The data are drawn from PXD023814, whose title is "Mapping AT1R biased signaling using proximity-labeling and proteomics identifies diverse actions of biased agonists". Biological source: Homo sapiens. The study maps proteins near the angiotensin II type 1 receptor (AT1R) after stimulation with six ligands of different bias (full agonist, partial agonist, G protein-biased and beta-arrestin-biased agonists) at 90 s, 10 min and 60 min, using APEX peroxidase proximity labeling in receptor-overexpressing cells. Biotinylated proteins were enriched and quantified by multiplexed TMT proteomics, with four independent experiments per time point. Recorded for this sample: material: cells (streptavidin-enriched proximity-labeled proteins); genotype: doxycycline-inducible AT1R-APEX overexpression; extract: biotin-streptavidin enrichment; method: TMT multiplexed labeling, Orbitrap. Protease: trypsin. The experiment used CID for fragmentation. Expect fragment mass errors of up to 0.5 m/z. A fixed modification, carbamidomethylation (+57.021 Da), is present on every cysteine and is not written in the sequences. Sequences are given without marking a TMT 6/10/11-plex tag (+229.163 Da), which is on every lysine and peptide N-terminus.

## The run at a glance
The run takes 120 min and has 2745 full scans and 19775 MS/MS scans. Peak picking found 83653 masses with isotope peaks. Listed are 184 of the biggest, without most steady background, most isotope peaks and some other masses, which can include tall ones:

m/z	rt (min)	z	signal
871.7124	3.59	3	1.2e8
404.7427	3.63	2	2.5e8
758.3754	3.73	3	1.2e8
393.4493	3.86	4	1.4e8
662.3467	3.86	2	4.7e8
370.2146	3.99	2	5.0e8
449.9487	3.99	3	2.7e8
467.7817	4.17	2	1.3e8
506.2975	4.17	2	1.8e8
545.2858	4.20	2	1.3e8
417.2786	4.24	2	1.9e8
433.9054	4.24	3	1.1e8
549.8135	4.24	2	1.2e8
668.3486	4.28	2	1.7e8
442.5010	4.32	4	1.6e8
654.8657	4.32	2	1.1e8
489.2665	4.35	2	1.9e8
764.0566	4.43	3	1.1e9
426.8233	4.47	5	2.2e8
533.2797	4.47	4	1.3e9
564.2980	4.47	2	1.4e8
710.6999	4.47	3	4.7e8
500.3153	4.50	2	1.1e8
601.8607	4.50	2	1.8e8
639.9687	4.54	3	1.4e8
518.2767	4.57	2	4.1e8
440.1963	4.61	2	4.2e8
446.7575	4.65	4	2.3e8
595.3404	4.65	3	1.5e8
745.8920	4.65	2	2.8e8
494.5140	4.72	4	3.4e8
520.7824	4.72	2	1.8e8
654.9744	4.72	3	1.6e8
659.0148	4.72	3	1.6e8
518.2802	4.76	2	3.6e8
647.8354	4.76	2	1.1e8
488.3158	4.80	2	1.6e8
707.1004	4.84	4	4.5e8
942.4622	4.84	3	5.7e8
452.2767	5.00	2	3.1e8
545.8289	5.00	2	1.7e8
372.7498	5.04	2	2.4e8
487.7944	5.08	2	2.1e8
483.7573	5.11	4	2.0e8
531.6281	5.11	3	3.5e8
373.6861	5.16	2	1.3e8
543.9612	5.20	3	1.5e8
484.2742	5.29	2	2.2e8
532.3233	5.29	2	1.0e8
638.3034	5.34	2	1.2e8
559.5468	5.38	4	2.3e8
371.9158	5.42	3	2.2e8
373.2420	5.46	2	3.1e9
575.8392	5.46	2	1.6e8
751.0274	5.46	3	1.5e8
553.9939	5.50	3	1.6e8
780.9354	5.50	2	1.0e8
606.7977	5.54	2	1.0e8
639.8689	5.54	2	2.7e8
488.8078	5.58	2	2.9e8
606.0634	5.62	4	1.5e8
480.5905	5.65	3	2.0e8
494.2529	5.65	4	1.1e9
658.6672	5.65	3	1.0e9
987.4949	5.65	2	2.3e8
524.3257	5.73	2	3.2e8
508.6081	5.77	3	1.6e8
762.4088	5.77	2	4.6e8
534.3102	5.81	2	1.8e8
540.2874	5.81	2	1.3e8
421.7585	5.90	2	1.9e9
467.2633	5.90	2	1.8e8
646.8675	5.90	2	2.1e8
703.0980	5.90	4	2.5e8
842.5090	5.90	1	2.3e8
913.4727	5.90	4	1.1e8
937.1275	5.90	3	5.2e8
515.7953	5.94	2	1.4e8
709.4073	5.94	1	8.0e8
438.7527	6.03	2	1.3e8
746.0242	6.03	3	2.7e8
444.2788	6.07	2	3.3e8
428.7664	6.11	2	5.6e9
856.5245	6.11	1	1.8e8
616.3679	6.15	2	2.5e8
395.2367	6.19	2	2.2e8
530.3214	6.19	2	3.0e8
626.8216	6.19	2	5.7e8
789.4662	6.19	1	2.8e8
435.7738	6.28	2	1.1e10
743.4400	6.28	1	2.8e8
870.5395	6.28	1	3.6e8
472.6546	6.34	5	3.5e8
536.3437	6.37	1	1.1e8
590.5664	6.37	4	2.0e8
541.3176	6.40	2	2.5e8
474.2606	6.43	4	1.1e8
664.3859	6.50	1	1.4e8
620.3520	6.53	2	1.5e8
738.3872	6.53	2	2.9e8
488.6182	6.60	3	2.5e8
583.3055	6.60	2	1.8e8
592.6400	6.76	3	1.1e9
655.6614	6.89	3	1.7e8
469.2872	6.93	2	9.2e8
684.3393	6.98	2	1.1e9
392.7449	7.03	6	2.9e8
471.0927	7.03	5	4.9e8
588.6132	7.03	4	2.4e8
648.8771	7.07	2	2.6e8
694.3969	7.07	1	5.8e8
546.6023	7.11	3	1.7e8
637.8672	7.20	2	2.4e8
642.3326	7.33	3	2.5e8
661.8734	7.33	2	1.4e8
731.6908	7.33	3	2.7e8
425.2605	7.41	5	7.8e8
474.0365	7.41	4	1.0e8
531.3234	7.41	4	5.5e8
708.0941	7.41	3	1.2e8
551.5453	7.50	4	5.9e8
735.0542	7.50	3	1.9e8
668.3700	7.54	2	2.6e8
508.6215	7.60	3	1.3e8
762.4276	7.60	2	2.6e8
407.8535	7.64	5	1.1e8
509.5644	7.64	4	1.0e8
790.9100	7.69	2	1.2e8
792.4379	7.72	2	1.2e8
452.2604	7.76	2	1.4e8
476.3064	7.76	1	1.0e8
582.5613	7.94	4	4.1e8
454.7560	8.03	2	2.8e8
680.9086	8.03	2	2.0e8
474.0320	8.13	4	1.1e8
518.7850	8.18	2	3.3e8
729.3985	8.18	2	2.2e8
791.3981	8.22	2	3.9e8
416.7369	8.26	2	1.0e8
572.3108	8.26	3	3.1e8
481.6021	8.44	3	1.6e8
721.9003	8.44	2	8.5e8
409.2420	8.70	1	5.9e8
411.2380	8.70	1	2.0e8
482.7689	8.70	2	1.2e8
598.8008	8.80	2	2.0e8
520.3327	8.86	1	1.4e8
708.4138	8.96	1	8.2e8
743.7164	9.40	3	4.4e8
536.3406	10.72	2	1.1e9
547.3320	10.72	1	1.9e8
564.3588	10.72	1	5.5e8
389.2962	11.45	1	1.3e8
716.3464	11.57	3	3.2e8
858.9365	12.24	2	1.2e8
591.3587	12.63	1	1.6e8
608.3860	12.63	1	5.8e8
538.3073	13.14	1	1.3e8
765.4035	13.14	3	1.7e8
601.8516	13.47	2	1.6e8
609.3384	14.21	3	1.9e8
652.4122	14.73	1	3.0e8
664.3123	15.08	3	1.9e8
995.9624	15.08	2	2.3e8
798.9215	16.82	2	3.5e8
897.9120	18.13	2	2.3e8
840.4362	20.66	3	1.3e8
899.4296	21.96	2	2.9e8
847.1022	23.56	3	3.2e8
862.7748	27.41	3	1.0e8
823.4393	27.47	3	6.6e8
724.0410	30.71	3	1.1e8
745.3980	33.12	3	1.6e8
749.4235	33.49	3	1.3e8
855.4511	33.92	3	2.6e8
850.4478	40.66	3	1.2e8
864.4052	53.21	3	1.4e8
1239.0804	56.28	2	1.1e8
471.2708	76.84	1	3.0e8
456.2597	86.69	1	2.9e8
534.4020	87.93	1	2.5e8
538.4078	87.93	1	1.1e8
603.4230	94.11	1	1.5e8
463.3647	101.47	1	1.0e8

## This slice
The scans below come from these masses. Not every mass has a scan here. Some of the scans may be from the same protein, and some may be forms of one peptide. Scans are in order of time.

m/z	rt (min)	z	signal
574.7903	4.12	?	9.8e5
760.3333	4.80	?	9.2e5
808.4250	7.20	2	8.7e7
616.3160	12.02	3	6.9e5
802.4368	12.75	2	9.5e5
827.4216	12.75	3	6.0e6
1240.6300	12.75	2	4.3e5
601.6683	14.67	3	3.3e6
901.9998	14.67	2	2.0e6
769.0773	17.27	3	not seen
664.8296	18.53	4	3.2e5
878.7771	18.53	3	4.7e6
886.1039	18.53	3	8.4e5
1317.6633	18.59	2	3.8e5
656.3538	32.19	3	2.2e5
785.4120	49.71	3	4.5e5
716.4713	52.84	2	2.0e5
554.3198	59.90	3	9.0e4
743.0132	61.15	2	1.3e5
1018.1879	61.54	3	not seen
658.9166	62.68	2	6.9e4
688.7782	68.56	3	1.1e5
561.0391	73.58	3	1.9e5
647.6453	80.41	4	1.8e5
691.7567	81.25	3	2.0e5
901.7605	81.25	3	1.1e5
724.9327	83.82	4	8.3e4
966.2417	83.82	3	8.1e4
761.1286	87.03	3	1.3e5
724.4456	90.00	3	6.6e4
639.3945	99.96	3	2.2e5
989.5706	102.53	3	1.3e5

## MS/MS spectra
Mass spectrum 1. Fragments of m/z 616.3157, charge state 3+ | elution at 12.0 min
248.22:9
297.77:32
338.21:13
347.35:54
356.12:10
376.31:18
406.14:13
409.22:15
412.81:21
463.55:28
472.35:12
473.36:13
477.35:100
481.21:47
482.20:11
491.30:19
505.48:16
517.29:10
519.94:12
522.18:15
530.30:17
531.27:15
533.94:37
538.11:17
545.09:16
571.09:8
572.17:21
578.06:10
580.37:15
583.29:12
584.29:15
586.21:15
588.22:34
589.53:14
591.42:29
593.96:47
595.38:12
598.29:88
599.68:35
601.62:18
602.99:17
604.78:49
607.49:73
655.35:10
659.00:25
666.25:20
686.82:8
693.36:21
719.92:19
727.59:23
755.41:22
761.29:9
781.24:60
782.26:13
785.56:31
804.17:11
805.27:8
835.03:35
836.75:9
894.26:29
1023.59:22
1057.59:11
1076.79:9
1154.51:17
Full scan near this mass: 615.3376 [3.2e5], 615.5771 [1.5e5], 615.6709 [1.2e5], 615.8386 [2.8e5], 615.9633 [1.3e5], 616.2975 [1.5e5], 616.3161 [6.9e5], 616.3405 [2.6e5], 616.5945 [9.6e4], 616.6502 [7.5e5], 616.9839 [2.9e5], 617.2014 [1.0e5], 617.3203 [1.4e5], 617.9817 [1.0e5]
Potential peptides:
  NHIVMEIDQEAYR | very strong
Annotation: 297.77 = b3++ | 338.21 = y2 | 347.35 = b4++ | 409.22 = y3 | 412.81 = b5++ | 477.35 = b6++ | 481.21 = b2 | 482.20 = b2 isotope | 533.94 = b7++ | 538.11 = y4 | 591.42 = b8++ | 655.35 = b9++ | 666.25 = y5 | 693.36 = b4 | 719.92 = b10++ | 755.41 = b11++ | 781.24 = y6 | 782.26 = y6 isotope | 1154.51 = y9

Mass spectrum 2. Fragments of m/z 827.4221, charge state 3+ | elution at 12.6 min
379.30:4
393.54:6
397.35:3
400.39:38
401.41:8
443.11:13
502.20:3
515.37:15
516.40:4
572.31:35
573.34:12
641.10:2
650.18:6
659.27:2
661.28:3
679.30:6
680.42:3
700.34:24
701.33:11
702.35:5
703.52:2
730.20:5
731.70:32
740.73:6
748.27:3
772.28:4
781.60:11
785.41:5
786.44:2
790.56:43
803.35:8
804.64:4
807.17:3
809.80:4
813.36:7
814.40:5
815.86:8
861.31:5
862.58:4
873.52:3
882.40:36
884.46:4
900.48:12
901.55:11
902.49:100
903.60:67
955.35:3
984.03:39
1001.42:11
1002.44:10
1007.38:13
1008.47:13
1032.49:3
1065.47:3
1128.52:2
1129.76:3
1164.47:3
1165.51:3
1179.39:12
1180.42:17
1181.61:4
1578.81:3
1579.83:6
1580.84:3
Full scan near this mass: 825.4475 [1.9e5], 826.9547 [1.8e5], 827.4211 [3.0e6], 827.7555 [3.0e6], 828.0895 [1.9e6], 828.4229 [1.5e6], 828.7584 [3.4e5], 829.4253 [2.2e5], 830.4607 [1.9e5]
Potential peptides:
  SGQSLTVPESTYTSIQGDPQR | very strong
Annotation: 400.39 = y3 | 401.41 = y3 isotope | 502.20 = b3 | 515.37 = y4 | 516.40 = y4 isotope | 572.31 = y5 | 573.34 = y5 isotope | 700.34 = y6 | 701.33 = y6 isotope | 731.70 = b12-H2O++ | 785.41 = b6-H2O | 803.35 = b6 | 813.36 = y7 | 814.40 = y7 isotope | 882.40 = b15-H2O++ or y8-H2O | 884.46 = b7-H2O | 900.48 = y8 | 902.49 = b7 | 903.60 = b7 isotope | 1001.42 = y9 | 1128.52 = b9 | 1164.47 = y10 | 1578.81 = y14

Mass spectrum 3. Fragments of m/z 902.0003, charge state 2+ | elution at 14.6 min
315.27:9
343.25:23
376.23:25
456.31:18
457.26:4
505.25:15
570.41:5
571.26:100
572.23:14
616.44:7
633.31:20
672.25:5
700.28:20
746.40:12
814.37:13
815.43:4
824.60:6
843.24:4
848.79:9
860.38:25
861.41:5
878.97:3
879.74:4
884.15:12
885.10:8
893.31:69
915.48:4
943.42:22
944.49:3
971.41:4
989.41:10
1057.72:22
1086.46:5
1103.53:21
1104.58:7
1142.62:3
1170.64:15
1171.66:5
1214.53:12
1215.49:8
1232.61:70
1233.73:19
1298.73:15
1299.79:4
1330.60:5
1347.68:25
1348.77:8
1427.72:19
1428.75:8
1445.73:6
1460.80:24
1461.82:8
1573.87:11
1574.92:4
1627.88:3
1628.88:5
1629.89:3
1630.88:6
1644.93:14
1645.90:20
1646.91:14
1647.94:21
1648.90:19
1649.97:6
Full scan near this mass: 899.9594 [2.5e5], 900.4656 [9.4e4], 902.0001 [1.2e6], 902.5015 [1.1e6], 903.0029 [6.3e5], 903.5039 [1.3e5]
Potential peptides:
  LLDENENLQEK | very strong
Annotation: 315.27 = a1 | 343.25 = b1 | 376.23 = y1 | 456.31 = b2 | 457.26 = b2 isotope | 505.25 = y2 | 571.26 = b3 | 572.23 = b3 isotope | 616.44 = y3-NH3 | 633.31 = y3 | 672.25 = a4 | 700.28 = b4 | 746.40 = y4 | 814.37 = b5 | 815.43 = b5 isotope | 860.38 = y5 | 861.41 = y5 isotope | 893.31 = p-H2O++ | 915.48 = a6 | 943.42 = b6 | 944.49 = b6 isotope | 971.41 = y6-H2O | 989.41 = y6 | 1086.46 = y7-NH3 | 1103.53 = y7 | 1104.58 = y7 isotope | 1142.62 = a8 | 1170.64 = b8 | 1171.66 = b8 isotope | 1214.53 = y8-H2O | 1215.49 = y8-H2O isotope | 1232.61 = y8 | 1233.73 = y8 isotope | 1298.73 = b9 | 1299.79 = b9 isotope | 1330.60 = y9-NH3 | 1347.68 = y9 | 1348.77 = y9 isotope | 1427.72 = b10 | 1428.75 = b10 isotope | 1460.80 = y10 | 1461.82 = y10 isotope

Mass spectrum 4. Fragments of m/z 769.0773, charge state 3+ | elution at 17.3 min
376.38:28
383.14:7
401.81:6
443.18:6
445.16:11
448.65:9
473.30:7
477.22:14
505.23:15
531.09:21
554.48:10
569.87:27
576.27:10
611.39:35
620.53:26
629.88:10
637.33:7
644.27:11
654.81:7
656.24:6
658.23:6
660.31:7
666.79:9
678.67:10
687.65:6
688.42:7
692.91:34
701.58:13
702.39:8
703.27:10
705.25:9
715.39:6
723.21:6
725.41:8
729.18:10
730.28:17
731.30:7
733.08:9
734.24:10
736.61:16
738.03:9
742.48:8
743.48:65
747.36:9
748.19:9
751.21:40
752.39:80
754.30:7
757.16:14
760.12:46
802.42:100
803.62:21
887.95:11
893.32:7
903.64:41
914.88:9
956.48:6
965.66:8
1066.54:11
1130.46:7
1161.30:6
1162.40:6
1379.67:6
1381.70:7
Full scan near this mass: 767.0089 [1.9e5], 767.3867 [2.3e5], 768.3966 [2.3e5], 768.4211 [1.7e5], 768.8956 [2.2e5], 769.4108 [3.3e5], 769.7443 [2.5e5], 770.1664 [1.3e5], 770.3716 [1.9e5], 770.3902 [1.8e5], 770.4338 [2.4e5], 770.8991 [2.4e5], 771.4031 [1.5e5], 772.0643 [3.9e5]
Potential peptides:
  ATEPHMLETYTPEVTK | very strong
Annotation: 376.38 = y1 | 383.14 = b5++ | 401.81 = y5++ | 448.65 = b6++ | 477.22 = y2 | 505.23 = b7++ | 531.09 = b3 | 569.87 = b8++ | 576.27 = y3 | 611.39 = b9-H2O++ | 620.53 = b9++ | 688.42 = y4-NH3 | 692.91 = b10-H2O++ | 705.25 = y4 or y10++ | 743.48 = b11-H2O++ | 747.36 = b5-H2O | 752.39 = b11++ | 802.42 = y5 | 887.95 = y13++ | 903.64 = y6 | 914.88 = b14++ | 956.48 = b15-H2O++ | 965.66 = b15++ | 1066.54 = y7

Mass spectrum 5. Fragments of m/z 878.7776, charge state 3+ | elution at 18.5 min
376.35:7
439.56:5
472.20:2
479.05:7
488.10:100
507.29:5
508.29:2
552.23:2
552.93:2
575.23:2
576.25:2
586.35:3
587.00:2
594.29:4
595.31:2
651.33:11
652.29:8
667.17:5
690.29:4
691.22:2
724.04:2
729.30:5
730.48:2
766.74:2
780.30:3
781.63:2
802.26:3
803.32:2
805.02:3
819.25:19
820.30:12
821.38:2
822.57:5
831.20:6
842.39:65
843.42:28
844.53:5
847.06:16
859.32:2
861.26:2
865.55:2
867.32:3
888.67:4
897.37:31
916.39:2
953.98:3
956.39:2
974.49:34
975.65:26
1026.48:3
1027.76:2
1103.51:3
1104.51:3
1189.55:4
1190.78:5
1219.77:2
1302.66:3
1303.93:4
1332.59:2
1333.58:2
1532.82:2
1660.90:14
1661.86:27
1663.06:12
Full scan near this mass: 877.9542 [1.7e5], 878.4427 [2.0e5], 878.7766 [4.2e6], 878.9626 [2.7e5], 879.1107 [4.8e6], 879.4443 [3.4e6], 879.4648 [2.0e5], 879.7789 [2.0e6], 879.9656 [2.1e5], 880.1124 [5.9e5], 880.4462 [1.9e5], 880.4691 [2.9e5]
Potential peptides:
  NQQEIPSYLNDEPPEGSMK | very strong
Annotation: 376.35 = y1 | 472.20 = b2 | 488.10 = y7++ | 507.29 = y2 | 508.29 = y2 isotope | 594.29 = y3 | 651.33 = y4 | 729.30 = b4 | 730.48 = b4 isotope | 780.30 = y5 | 805.02 = y12++ | 842.39 = b5 | 843.42 = b5 isotope | 897.37 = y14++ | 974.49 = y7 | 975.65 = y7 isotope | 1026.48 = b7 | 1103.51 = y8 | 1189.55 = b8 | 1302.66 = b9 | 1332.59 = y10 | 1660.90 = b12

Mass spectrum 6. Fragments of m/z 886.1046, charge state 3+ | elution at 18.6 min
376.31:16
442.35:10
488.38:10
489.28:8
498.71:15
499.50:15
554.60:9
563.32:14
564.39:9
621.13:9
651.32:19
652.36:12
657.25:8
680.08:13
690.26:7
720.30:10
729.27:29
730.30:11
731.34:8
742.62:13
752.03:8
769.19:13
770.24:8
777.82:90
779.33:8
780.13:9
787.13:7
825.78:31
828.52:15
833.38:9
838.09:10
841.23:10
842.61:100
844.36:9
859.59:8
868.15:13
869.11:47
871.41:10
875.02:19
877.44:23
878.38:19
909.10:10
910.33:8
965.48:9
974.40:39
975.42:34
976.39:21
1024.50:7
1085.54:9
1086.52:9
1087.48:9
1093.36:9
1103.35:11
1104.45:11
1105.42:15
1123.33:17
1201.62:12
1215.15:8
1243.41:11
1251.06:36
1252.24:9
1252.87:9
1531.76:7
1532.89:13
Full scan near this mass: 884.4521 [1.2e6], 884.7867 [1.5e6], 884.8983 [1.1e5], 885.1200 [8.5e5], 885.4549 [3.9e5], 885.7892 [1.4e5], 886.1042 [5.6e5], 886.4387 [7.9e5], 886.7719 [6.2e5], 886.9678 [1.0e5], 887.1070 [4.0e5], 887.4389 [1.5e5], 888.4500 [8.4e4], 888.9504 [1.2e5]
Relative to scan 5, the neutral mass is about 21.98 Da heavier. Recurring here: that scan's b4, y1, y4, y7 and y8.
Potential peptides:
  NQQEIPSYLNDEPPEGSMK with a sodium ion in place of a proton (+21.982 Da) (unlocalised) | strong
Annotation: 376.31 = y1 | 621.13 = y9++ | 651.32 = y4 | 729.27 = b4 | 730.30 = b4 isotope | 777.82 = b11++ | 877.44 = y6 | 974.40 = y7 | 1085.54 = y8-H2O | 1086.52 = y8-NH3 | 1093.36 = y17++ | 1103.35 = y8

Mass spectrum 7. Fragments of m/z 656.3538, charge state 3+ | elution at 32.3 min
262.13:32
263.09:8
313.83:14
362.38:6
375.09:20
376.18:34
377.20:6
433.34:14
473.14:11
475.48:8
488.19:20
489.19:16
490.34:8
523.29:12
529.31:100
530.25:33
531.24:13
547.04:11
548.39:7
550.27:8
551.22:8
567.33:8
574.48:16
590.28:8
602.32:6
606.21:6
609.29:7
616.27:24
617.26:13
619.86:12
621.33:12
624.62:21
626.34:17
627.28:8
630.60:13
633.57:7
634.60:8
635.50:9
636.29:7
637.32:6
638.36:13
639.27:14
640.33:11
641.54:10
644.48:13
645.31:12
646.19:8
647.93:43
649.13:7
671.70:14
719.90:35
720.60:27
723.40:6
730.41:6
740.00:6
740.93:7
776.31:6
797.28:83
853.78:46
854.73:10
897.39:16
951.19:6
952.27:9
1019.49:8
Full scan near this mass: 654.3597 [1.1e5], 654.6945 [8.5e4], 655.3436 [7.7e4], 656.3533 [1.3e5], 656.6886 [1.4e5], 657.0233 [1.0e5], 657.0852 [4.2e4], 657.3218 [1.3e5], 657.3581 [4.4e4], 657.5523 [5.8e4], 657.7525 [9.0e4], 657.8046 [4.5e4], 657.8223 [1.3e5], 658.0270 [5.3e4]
Potential peptides:
  DIAPPPEECLQLLSR | very strong
Annotation: 262.13 = y2 | 313.83 = b4++ | 375.09 = y3 | 488.19 = y4 | 529.31 = b3 | 530.25 = b3 isotope | 574.48 = y9++ | 616.27 = y5 | 617.26 = y5 isotope | 619.86 = b9++ | 626.34 = b4 | 627.28 = b4 isotope | 671.70 = y11++ | 719.90 = y12++ | 723.40 = b5 | 797.28 = b12++ | 853.78 = b13++ | 897.39 = b14++

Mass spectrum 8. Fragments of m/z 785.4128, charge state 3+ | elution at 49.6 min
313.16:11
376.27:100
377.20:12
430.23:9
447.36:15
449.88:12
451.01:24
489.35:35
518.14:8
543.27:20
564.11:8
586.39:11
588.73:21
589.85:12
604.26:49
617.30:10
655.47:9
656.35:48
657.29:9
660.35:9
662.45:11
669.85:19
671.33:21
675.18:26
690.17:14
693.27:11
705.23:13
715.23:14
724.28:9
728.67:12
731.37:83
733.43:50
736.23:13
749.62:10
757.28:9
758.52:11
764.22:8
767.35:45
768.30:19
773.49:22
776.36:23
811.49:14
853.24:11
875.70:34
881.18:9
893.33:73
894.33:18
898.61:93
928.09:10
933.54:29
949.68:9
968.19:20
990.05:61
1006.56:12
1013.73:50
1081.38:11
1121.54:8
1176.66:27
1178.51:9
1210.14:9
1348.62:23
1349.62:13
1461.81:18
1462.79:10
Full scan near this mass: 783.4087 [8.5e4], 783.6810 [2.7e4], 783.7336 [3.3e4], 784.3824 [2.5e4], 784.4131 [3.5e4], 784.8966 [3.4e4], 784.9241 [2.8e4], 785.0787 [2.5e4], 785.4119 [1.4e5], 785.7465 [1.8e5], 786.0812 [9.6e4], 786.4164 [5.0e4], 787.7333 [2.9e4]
Potential peptides:
  EALIEIDYGDLCEDLK | very strong
Annotation: 376.27 = y1 | 377.20 = y1 isotope | 430.23 = b2 | 447.36 = y5++ | 489.35 = y2 | 543.27 = b3 | 586.39 = y3-H2O | 588.73 = b8++ | 604.26 = y3 | 617.30 = b9++ | 656.35 = b4 | 657.29 = b4 isotope | 662.45 = y9-H2O++ | 671.33 = y9++ | 675.18 = b10++ | 731.37 = b11++ | 733.43 = y4 | 767.35 = b5-H2O | 768.30 = b5-H2O isotope | 811.49 = b12++ | 875.70 = b13++ | 893.33 = y5 | 894.33 = y5 isotope | 898.61 = b6 | 933.54 = b14++ | 990.05 = b15++ | 1006.56 = y6 | 1013.73 = b7 | 1121.54 = y7 | 1176.66 = b8 | 1178.51 = y8 | 1348.62 = b10 | 1349.62 = b10 isotope | 1461.81 = b11 | 1462.79 = b11 isotope

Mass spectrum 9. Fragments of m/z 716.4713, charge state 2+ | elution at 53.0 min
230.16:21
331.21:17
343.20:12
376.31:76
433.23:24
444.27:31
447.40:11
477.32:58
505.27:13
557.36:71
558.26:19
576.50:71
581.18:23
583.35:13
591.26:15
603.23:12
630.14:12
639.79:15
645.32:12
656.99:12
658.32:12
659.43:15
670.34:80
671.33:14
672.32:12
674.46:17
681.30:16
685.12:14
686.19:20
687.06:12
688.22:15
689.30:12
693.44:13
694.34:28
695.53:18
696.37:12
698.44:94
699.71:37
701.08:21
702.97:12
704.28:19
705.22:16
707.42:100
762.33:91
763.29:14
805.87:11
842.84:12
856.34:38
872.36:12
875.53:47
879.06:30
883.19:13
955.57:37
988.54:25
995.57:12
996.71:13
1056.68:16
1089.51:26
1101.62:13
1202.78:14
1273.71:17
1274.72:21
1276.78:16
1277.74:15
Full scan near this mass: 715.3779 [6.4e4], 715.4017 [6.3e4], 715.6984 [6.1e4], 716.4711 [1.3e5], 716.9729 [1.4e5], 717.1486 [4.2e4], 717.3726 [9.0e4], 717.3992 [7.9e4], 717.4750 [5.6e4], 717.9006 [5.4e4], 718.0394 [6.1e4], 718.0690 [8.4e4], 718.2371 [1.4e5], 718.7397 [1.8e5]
Potential peptides:
  TLLLWVTK | very strong
Annotation: 331.21 = b1 | 376.31 = y1 | 444.27 = b2 | 477.32 = y2 | 557.36 = b3 | 558.26 = b3 isotope | 576.50 = y3 | 670.34 = b4 | 671.33 = b4 isotope | 707.42 = p-H2O++ | 762.33 = y4 | 763.29 = y4 isotope | 856.34 = b5 | 875.53 = y5 | 955.57 = b6 | 988.54 = y6 | 1056.68 = b7 | 1101.62 = y7

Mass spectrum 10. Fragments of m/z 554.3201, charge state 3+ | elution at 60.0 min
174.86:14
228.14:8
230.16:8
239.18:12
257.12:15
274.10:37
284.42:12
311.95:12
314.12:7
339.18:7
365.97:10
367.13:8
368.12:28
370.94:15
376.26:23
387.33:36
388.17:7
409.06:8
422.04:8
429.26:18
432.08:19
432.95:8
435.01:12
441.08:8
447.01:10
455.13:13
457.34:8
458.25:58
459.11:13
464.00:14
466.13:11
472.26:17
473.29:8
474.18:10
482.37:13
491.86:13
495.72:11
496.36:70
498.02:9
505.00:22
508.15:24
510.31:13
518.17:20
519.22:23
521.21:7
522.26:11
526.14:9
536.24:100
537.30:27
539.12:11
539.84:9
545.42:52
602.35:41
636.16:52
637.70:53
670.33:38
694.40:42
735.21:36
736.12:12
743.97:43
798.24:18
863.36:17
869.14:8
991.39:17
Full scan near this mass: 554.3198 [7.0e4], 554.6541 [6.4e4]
Potential peptides:
  SMGMVQQLVALVR | very strong
Annotation: 174.86 = y1 | 274.10 = y2 | 387.33 = y3 | 388.17 = y3 isotope | 432.08 = b6++ | 441.08 = y4-NH3 | 458.25 = y4 | 459.11 = y4 isotope | 464.00 = y8++ | 496.36 = b7++ | 602.35 = b9++ | 636.16 = b4 | 637.70 = b10++ | 670.33 = y6 | 694.40 = b11++ | 735.21 = b5 | 736.12 = b5 isotope | 743.97 = b12++ | 863.36 = b6 | 991.39 = b7

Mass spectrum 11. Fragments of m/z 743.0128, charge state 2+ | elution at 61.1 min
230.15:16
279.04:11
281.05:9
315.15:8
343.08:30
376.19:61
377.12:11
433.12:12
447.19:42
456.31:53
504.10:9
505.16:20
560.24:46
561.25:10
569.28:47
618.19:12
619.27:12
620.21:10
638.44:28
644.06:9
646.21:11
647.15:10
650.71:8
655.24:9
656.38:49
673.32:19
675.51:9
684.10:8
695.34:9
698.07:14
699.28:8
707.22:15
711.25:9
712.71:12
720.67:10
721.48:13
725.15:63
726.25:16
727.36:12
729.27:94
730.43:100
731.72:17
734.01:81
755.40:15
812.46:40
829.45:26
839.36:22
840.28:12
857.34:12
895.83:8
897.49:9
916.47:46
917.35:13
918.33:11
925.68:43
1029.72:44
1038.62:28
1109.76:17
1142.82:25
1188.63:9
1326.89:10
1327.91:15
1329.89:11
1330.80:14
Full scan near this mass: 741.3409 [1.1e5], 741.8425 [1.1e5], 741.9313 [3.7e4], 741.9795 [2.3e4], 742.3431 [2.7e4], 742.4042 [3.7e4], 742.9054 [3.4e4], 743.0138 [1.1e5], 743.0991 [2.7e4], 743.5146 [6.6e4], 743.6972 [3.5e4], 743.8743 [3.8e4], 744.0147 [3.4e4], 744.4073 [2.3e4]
Potential peptides:
  LLLSVGILAK | very strong
Annotation: 315.15 = a1 | 343.08 = b1 | 376.19 = y1 | 377.12 = y1 isotope | 447.19 = y2 | 456.31 = b2 | 560.24 = y3 | 561.25 = y3 isotope | 569.28 = b3 | 638.44 = b4-H2O | 656.38 = b4 | 673.32 = y4 | 730.43 = y5 | 734.01 = p-H2O++ | 755.40 = b5 | 812.46 = b6 | 829.45 = y6 | 916.47 = y7 | 917.35 = y7 isotope | 925.68 = b7 | 1029.72 = y8 | 1038.62 = b8 | 1109.76 = b9 | 1142.82 = y9

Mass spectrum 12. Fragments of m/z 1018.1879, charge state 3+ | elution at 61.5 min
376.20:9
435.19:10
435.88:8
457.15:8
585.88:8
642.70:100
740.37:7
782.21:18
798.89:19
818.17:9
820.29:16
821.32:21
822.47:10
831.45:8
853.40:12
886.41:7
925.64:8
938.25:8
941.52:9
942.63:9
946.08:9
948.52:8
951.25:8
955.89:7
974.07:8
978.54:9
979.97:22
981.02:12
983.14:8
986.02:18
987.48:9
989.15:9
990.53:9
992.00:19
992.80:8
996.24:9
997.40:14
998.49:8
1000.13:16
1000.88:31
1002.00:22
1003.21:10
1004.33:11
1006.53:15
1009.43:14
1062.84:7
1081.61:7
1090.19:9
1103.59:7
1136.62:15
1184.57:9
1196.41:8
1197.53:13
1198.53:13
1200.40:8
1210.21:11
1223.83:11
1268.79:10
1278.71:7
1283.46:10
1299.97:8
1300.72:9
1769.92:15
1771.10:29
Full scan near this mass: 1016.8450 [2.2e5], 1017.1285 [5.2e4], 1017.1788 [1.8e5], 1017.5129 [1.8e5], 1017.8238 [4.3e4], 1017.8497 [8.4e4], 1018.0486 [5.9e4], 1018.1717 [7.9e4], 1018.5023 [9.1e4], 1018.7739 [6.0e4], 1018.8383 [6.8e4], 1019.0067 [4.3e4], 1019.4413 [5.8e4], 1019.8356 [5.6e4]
Potential peptides: no peptide assigned

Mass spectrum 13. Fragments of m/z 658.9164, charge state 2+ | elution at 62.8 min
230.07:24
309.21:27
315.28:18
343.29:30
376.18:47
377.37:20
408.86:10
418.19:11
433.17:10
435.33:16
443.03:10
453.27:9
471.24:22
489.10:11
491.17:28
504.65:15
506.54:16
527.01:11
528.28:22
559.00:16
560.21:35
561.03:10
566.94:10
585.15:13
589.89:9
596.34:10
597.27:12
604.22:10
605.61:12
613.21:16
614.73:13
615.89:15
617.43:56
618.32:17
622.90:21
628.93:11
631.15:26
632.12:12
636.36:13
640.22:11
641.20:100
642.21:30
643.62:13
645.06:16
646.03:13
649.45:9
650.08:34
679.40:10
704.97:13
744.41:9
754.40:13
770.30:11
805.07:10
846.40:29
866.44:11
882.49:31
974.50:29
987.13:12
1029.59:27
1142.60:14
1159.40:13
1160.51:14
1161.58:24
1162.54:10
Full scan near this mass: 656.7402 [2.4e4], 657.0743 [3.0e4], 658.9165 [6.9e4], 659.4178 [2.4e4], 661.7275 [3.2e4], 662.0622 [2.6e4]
Potential peptides:
  LQGLLQFLR | very strong
Annotation: 315.28 = a1 | 343.29 = b1 | 418.19 = y3-NH3 | 435.33 = y3 | 453.27 = b2-H2O | 471.24 = b2 | 528.28 = b3 | 641.20 = b4 | 642.21 = b4 isotope | 650.08 = p-H2O++ | 754.40 = b5 | 846.40 = y7 | 882.49 = b6 | 974.50 = y8 | 1029.59 = b7 | 1142.60 = b8

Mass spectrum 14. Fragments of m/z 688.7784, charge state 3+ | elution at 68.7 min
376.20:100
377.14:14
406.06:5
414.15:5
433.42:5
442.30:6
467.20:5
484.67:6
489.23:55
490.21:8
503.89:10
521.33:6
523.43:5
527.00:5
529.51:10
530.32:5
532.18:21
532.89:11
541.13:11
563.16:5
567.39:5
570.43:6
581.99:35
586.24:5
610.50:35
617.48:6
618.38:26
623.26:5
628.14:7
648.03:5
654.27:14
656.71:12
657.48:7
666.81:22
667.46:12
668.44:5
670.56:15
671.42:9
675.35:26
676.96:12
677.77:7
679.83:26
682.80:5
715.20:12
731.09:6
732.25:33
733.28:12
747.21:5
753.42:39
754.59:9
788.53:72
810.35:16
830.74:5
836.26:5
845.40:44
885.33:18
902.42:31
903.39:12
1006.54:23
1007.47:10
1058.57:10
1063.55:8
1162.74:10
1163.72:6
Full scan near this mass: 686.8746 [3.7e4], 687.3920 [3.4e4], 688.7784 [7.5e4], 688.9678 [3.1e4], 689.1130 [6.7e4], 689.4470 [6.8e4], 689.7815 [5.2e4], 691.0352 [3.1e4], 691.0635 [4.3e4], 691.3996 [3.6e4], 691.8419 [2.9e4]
Potential peptides:
  LVVLVGPVGVGLNELK | very strong
Annotation: 376.20 = y1 | 377.14 = y1 isotope | 442.30 = b2 | 489.23 = y2 | 490.21 = y2 isotope | 503.89 = b8++ | 529.51 = y8++ | 532.18 = b9++ | 541.13 = b3 | 581.99 = b10++ | 610.50 = b11++ | 618.38 = y3 | 654.27 = b4 | 656.71 = y11++ | 666.81 = b12++ | 732.25 = y4 | 733.28 = y4 isotope | 753.42 = b5 | 754.59 = b5 isotope | 788.53 = b14++ | 810.35 = b6 | 845.40 = y5 | 885.33 = y6-NH3 | 902.42 = y6 | 903.39 = y6 isotope | 1006.54 = b8 | 1007.47 = b8 isotope | 1058.57 = y8 | 1063.55 = b9 | 1162.74 = b10 | 1163.72 = b10 isotope

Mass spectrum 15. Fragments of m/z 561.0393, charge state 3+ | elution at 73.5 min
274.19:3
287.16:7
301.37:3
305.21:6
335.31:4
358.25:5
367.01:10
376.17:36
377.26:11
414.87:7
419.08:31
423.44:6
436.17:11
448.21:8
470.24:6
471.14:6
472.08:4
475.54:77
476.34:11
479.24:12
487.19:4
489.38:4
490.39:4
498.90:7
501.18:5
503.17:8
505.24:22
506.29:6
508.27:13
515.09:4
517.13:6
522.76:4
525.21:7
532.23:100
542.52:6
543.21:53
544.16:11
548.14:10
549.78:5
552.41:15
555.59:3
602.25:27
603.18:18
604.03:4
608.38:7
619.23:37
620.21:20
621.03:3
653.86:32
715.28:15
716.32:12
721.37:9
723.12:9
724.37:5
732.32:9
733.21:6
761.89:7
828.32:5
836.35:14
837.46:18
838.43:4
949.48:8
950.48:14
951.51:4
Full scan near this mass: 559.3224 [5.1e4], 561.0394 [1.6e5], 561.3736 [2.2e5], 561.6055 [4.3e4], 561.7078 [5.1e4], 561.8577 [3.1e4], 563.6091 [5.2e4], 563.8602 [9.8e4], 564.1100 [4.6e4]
Potential peptides:
  PLLGLILLNEK | very strong
Annotation: 376.17 = y1 | 377.26 = y1 isotope | 419.08 = b6++ | 475.54 = b7++ | 487.19 = y2-H2O | 505.24 = y2 | 506.29 = y2 isotope | 525.21 = a3 | 532.23 = b8++ | 602.25 = y3-NH3 | 619.23 = y3 | 620.21 = y3 isotope | 653.86 = b10++ | 715.28 = y4-NH3 | 732.32 = y4 | 836.35 = b6 | 949.48 = b7

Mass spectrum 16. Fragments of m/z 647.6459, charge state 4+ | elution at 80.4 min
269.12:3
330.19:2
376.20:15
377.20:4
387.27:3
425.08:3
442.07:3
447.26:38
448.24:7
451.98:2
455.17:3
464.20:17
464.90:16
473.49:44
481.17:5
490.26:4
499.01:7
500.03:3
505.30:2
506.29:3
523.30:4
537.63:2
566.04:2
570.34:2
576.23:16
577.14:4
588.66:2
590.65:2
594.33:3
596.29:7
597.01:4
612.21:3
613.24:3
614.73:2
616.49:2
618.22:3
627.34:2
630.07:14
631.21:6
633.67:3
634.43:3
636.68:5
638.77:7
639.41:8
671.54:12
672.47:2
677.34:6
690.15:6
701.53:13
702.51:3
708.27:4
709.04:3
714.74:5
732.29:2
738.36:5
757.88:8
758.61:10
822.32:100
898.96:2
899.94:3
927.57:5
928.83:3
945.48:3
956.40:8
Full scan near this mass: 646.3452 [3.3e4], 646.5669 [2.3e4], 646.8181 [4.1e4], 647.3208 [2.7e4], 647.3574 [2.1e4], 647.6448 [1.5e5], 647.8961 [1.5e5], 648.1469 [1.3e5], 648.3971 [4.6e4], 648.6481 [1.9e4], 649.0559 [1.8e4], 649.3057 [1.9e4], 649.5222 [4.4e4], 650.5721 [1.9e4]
Potential peptides:
  VVSLLLSHLPLLQPGNTEAK | very strong
Annotation: 376.20 = y1 | 377.20 = y1 isotope | 447.26 = y2 | 448.24 = y2 isotope | 473.49 = y7++ | 576.23 = y3 | 577.14 = y3 isotope | 677.34 = y4 | 701.53 = b11++ | 757.88 = b12++ | 822.32 = b13++ | 945.48 = y7

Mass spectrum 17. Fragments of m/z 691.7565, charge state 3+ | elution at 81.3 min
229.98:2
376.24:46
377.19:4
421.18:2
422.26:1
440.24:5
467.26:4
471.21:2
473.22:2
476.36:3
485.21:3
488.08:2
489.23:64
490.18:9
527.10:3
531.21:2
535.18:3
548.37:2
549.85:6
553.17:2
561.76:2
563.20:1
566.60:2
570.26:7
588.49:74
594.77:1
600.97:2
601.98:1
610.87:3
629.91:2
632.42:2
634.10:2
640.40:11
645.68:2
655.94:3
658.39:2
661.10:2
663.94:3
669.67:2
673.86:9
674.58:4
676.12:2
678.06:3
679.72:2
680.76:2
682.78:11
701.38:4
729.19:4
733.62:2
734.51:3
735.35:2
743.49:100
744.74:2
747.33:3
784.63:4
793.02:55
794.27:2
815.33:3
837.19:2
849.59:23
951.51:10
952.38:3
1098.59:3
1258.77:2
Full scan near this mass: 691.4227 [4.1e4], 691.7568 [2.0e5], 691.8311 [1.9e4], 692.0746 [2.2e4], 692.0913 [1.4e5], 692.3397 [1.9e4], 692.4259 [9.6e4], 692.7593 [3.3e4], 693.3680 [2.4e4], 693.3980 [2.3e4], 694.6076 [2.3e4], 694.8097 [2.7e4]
Potential peptides:
  PLSLPTIFCNIVLK | very strong
Annotation: 376.24 = y1 | 377.19 = y1 isotope | 440.24 = b2 | 467.26 = b7-H2O++ | 476.36 = b7++ | 489.23 = y2 | 490.18 = y2 isotope | 549.85 = b8++ | 570.26 = y3-H2O | 588.49 = y3 | 629.91 = b9++ | 640.40 = b4 | 701.38 = y4 | 734.51 = b11-H2O++ | 743.49 = b11++ | 793.02 = b12++ | 849.59 = b13++ | 951.51 = b7 | 952.38 = b7 isotope | 1098.59 = b8

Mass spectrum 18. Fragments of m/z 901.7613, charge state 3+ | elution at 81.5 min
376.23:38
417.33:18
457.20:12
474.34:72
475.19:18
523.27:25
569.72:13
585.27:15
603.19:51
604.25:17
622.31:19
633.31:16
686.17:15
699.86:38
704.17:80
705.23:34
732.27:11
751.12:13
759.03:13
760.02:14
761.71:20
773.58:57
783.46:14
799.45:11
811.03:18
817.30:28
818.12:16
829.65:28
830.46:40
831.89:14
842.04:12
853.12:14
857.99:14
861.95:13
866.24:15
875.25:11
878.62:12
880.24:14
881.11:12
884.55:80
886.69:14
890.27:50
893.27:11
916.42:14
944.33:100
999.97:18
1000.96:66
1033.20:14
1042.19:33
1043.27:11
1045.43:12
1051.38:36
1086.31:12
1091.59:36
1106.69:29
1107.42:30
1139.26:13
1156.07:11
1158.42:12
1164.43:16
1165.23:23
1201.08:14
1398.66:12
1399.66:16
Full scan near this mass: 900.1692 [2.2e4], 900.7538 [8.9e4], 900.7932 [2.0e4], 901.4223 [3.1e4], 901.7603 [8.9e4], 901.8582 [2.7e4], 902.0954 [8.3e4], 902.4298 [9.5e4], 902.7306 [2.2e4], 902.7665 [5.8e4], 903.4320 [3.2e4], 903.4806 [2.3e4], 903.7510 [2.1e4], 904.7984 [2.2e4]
Potential peptides:
  NSEGDENYMEFLEVLTEGLER | very strong
Annotation: 417.33 = y3 | 457.20 = y4-NH3 | 474.34 = y4 | 475.19 = y4 isotope | 523.27 = y9++ | 585.27 = y5-H2O | 603.19 = y5 | 604.25 = y5 isotope | 686.17 = y6-H2O | 699.86 = b10++ | 704.17 = y6 | 705.23 = y6 isotope | 732.27 = b5 | 773.58 = b11++ | 783.46 = y13++ | 817.30 = y7 | 818.12 = y7 isotope | 829.65 = b12++ | 916.42 = y8 | 944.33 = b14++ | 1000.96 = b15++ | 1042.19 = b16-H2O++ | 1045.43 = y9 | 1051.38 = b16++ | 1158.42 = y10 | 1398.66 = b10

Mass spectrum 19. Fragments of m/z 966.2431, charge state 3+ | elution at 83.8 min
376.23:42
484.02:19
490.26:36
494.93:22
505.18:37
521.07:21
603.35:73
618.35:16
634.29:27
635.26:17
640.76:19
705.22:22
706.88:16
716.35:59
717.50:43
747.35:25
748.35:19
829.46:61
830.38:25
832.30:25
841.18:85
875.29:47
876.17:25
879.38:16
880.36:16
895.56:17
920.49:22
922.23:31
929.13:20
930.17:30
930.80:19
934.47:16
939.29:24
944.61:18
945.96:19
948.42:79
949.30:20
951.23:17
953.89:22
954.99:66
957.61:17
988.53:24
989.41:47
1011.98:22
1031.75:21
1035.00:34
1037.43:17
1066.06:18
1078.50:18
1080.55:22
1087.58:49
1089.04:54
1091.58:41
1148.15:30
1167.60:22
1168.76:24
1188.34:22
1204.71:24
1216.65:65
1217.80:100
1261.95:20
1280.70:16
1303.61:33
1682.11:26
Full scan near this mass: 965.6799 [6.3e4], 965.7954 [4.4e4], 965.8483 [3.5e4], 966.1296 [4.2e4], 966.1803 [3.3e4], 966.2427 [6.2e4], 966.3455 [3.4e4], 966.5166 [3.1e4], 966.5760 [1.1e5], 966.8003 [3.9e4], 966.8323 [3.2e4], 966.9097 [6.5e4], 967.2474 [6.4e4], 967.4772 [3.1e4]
Potential peptides:
  YQLLQLVEPFGVISNHLILNK | very strong
Annotation: 376.23 = y1 | 484.02 = y6++ | 490.26 = y2 | 494.93 = b6++ | 521.07 = b2 | 603.35 = y3 | 634.29 = b3 | 640.76 = y9++ | 716.35 = y4 | 747.35 = b4 | 829.46 = y5 | 830.38 = y5 isotope | 841.18 = y13++ | 945.96 = y15-H2O++ | 954.99 = y15++ | 988.53 = b6 | 1011.98 = y16++ | 1035.00 = b16++ | 1080.55 = y7 | 1087.58 = b7 | 1091.58 = b17++ | 1148.15 = b18++ | 1167.60 = y8 | 1216.65 = b8 | 1280.70 = y9

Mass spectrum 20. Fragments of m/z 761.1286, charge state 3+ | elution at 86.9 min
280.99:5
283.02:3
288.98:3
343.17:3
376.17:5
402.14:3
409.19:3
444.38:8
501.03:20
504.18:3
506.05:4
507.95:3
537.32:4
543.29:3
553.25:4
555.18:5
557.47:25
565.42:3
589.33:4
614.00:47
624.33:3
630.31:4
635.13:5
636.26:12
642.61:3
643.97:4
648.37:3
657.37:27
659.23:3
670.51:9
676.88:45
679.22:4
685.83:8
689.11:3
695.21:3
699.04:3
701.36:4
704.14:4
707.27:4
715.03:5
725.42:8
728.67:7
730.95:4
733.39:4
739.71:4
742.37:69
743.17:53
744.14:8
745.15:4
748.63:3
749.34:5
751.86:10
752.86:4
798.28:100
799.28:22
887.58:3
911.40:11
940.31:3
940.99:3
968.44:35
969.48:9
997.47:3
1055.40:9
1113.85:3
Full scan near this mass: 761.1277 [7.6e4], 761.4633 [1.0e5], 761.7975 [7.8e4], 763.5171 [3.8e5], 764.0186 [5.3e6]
Potential peptides:
  TTVLTAALLLSGIPAEVINR | very strong
Annotation: 288.98 = y2 | 402.14 = y3 | 501.03 = y4 | 557.47 = b9++ | 614.00 = b10++ | 630.31 = y5 | 657.37 = b11++ | 676.88 = b12-H2O++ | 685.83 = b12++ | 701.36 = y6 | 742.37 = b13++ | 798.28 = y7 | 799.28 = y7 isotope | 911.40 = y8 | 968.44 = y9 | 969.48 = y9 isotope | 1055.40 = y10

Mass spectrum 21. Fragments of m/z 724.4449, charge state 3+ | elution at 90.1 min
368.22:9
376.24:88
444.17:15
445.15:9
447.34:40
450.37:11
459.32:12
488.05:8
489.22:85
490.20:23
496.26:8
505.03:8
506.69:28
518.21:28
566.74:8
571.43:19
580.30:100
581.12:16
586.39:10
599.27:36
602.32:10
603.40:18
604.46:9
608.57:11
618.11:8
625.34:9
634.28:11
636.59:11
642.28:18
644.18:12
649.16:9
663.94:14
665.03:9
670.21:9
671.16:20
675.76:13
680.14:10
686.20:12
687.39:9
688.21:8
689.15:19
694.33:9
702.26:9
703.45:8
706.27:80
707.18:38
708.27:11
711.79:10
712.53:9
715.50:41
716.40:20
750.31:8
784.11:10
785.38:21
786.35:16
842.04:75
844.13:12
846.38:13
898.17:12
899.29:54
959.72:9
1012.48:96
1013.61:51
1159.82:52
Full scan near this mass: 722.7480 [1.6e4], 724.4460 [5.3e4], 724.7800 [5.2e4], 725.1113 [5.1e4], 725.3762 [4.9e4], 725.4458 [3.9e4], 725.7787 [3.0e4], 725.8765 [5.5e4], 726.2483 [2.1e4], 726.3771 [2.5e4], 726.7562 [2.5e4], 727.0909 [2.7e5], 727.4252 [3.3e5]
Potential peptides:
  ITLNDLIPAFQNLLK | very strong
Annotation: 376.24 = y1 | 444.17 = b2 | 489.22 = y2 | 490.20 = y2 isotope | 496.26 = y6++ | 506.69 = b7++ | 580.30 = y8++ | 602.32 = y3 | 671.16 = b4 | 785.38 = b12++ | 842.04 = b13++ | 899.29 = b6 | 1012.48 = b7 | 1013.61 = b7 isotope | 1159.82 = y8

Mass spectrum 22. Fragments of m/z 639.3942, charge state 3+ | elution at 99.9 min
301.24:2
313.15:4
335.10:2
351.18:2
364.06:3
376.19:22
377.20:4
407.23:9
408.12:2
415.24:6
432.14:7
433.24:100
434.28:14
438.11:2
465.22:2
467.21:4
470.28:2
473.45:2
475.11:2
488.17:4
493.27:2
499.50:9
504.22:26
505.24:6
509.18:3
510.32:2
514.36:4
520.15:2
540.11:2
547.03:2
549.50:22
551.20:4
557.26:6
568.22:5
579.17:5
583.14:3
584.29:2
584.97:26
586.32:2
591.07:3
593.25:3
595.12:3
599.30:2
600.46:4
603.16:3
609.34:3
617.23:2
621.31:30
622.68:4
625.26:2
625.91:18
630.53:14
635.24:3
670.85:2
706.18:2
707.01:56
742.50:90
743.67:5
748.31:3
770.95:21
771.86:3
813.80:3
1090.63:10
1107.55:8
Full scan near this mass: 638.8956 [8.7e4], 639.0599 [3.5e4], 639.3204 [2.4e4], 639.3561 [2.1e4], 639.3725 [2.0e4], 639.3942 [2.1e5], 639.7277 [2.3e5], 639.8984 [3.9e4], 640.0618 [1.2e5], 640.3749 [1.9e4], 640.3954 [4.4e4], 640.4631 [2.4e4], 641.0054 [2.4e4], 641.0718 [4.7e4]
Potential peptides:
  EAGVLSVLVALMAGK | very strong
Annotation: 376.19 = y1 | 377.20 = y1 isotope | 415.24 = y2-H2O | 433.24 = y2 | 434.28 = y2 isotope | 499.50 = b8++ | 504.22 = y3 | 505.24 = y3 isotope | 549.50 = b9++ | 568.22 = b4-H2O | 584.97 = b10++ | 609.34 = y10++ | 635.24 = y4 | 707.01 = b12++ | 742.50 = b13++ | 748.31 = y5

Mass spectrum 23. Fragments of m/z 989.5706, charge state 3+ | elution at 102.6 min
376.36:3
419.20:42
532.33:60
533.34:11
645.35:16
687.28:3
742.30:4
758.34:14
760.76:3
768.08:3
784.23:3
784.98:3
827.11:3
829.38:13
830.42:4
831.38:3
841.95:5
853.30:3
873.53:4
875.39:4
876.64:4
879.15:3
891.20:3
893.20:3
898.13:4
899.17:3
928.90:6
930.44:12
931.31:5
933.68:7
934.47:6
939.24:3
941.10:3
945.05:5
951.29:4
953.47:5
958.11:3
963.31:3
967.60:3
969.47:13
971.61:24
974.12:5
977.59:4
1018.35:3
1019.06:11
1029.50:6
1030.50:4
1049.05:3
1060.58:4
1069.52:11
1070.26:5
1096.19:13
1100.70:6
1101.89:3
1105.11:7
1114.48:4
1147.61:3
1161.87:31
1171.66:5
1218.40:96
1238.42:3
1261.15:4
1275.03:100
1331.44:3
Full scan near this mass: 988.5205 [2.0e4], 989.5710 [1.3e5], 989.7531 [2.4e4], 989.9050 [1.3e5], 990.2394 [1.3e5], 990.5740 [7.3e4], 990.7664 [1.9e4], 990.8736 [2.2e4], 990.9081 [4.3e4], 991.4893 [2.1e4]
Potential peptides:
  LHTYLAGEAPTLADLAAVTALLLPFR | very strong
Annotation: 419.20 = y3 | 532.33 = y4 | 533.34 = y4 isotope | 645.35 = y5 | 758.34 = y6 | 829.38 = y7 | 830.42 = y7 isotope | 841.95 = b14++ | 930.44 = y8 | 931.31 = y8 isotope | 969.47 = b17++ | 1019.06 = b18++ | 1029.50 = y9 | 1030.50 = y9 isotope | 1069.52 = b19++ | 1096.19 = b20-H2O++ | 1100.70 = y10 | 1101.89 = y10 isotope | 1105.11 = b20++ | 1114.48 = b8 | 1161.87 = b21++ | 1171.66 = y11 | 1218.40 = b22++ | 1275.03 = b23++

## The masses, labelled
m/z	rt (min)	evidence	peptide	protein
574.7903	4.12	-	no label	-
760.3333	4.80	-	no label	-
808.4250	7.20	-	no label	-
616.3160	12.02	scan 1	NHIVMEIDQEAYR	FADS2
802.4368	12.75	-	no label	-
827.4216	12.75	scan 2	SGQSLTVPESTYTSIQGDPQR	PAG1
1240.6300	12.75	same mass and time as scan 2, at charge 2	SGQSLTVPESTYTSIQGDPQR	PAG1
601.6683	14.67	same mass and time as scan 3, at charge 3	LLDENENLQEK	PAG1
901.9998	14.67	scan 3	LLDENENLQEK	PAG1
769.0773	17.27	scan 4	ATEPHMLETYTPEVTK	XPO7
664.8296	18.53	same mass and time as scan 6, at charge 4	NQQEIPSYLNDEPPEGSMK with a sodium ion in place of a proton (+21.982 Da); the site is not settled	TMEM263
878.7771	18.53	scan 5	NQQEIPSYLNDEPPEGSMK	TMEM263
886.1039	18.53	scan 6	NQQEIPSYLNDEPPEGSMK plus a sodium ion in place of a proton (+21.982 Da), site not determined	TMEM263
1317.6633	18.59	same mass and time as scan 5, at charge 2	NQQEIPSYLNDEPPEGSMK	TMEM263
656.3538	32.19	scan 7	DIAPPPEECLQLLSR	NUP88
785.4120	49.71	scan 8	EALIEIDYGDLCEDLK	SMC1A
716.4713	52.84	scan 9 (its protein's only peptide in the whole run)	TLLLWVTK	MMS19 (rests on one peptide)
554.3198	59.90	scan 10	SMGMVQQLVALVR	HSPBP1
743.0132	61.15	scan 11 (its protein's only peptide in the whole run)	LLLSVGILAK	SLC35A1 (rests on one peptide)
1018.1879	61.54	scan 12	no label	-
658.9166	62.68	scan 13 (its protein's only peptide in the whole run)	LQGLLQFLR	METTL25 (rests on one peptide)
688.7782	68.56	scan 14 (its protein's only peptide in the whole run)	LVVLVGPVGVGLNELK	MPP7 (rests on one peptide)
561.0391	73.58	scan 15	PLLGLILLNEK	XPO7 (or a close relative)
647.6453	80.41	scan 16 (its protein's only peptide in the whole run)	VVSLLLSHLPLLQPGNTEAK	SAMD4B (rests on one peptide)
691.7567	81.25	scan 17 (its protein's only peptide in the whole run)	PLSLPTIFCNIVLK	PLCB4 (rests on one peptide)
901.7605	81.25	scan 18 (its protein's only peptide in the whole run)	NSEGDENYMEFLEVLTEGLER	SLC12A4 (rests on one peptide)
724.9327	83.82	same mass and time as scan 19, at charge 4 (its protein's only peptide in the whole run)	YQLLQLVEPFGVISNHLILNK	MATR3 (rests on one peptide)
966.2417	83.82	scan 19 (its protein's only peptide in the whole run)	YQLLQLVEPFGVISNHLILNK	MATR3 (rests on one peptide)
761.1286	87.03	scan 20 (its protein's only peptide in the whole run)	TTVLTAALLLSGIPAEVINR	CAMLG (rests on one peptide)
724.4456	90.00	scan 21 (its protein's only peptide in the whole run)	ITLNDLIPAFQNLLK	PPP2R1B (rests on one peptide)
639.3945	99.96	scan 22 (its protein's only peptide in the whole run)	EAGVLSVLVALMAGK	ATP7B (rests on one peptide)
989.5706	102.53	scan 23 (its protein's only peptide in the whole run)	LHTYLAGEAPTLADLAAVTALLLPFR	VARS1 (rests on one peptide)

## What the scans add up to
- Scans 2 and 3: 2 peptides of Phosphoprotein associated with glycosphingolipid-enriched microdomains 1 (PAG1, Q9NWQ8). These scans cover residues 264-274 and 330-350 of its 432 residues.
- Scans 4 and 15: 2 peptides of Exportin-7 (XPO7, Q9UIA9). These scans cover residues 396-411 and 1004-1014 of its 1087 residues. 1 of the peptides could also come from a close relative.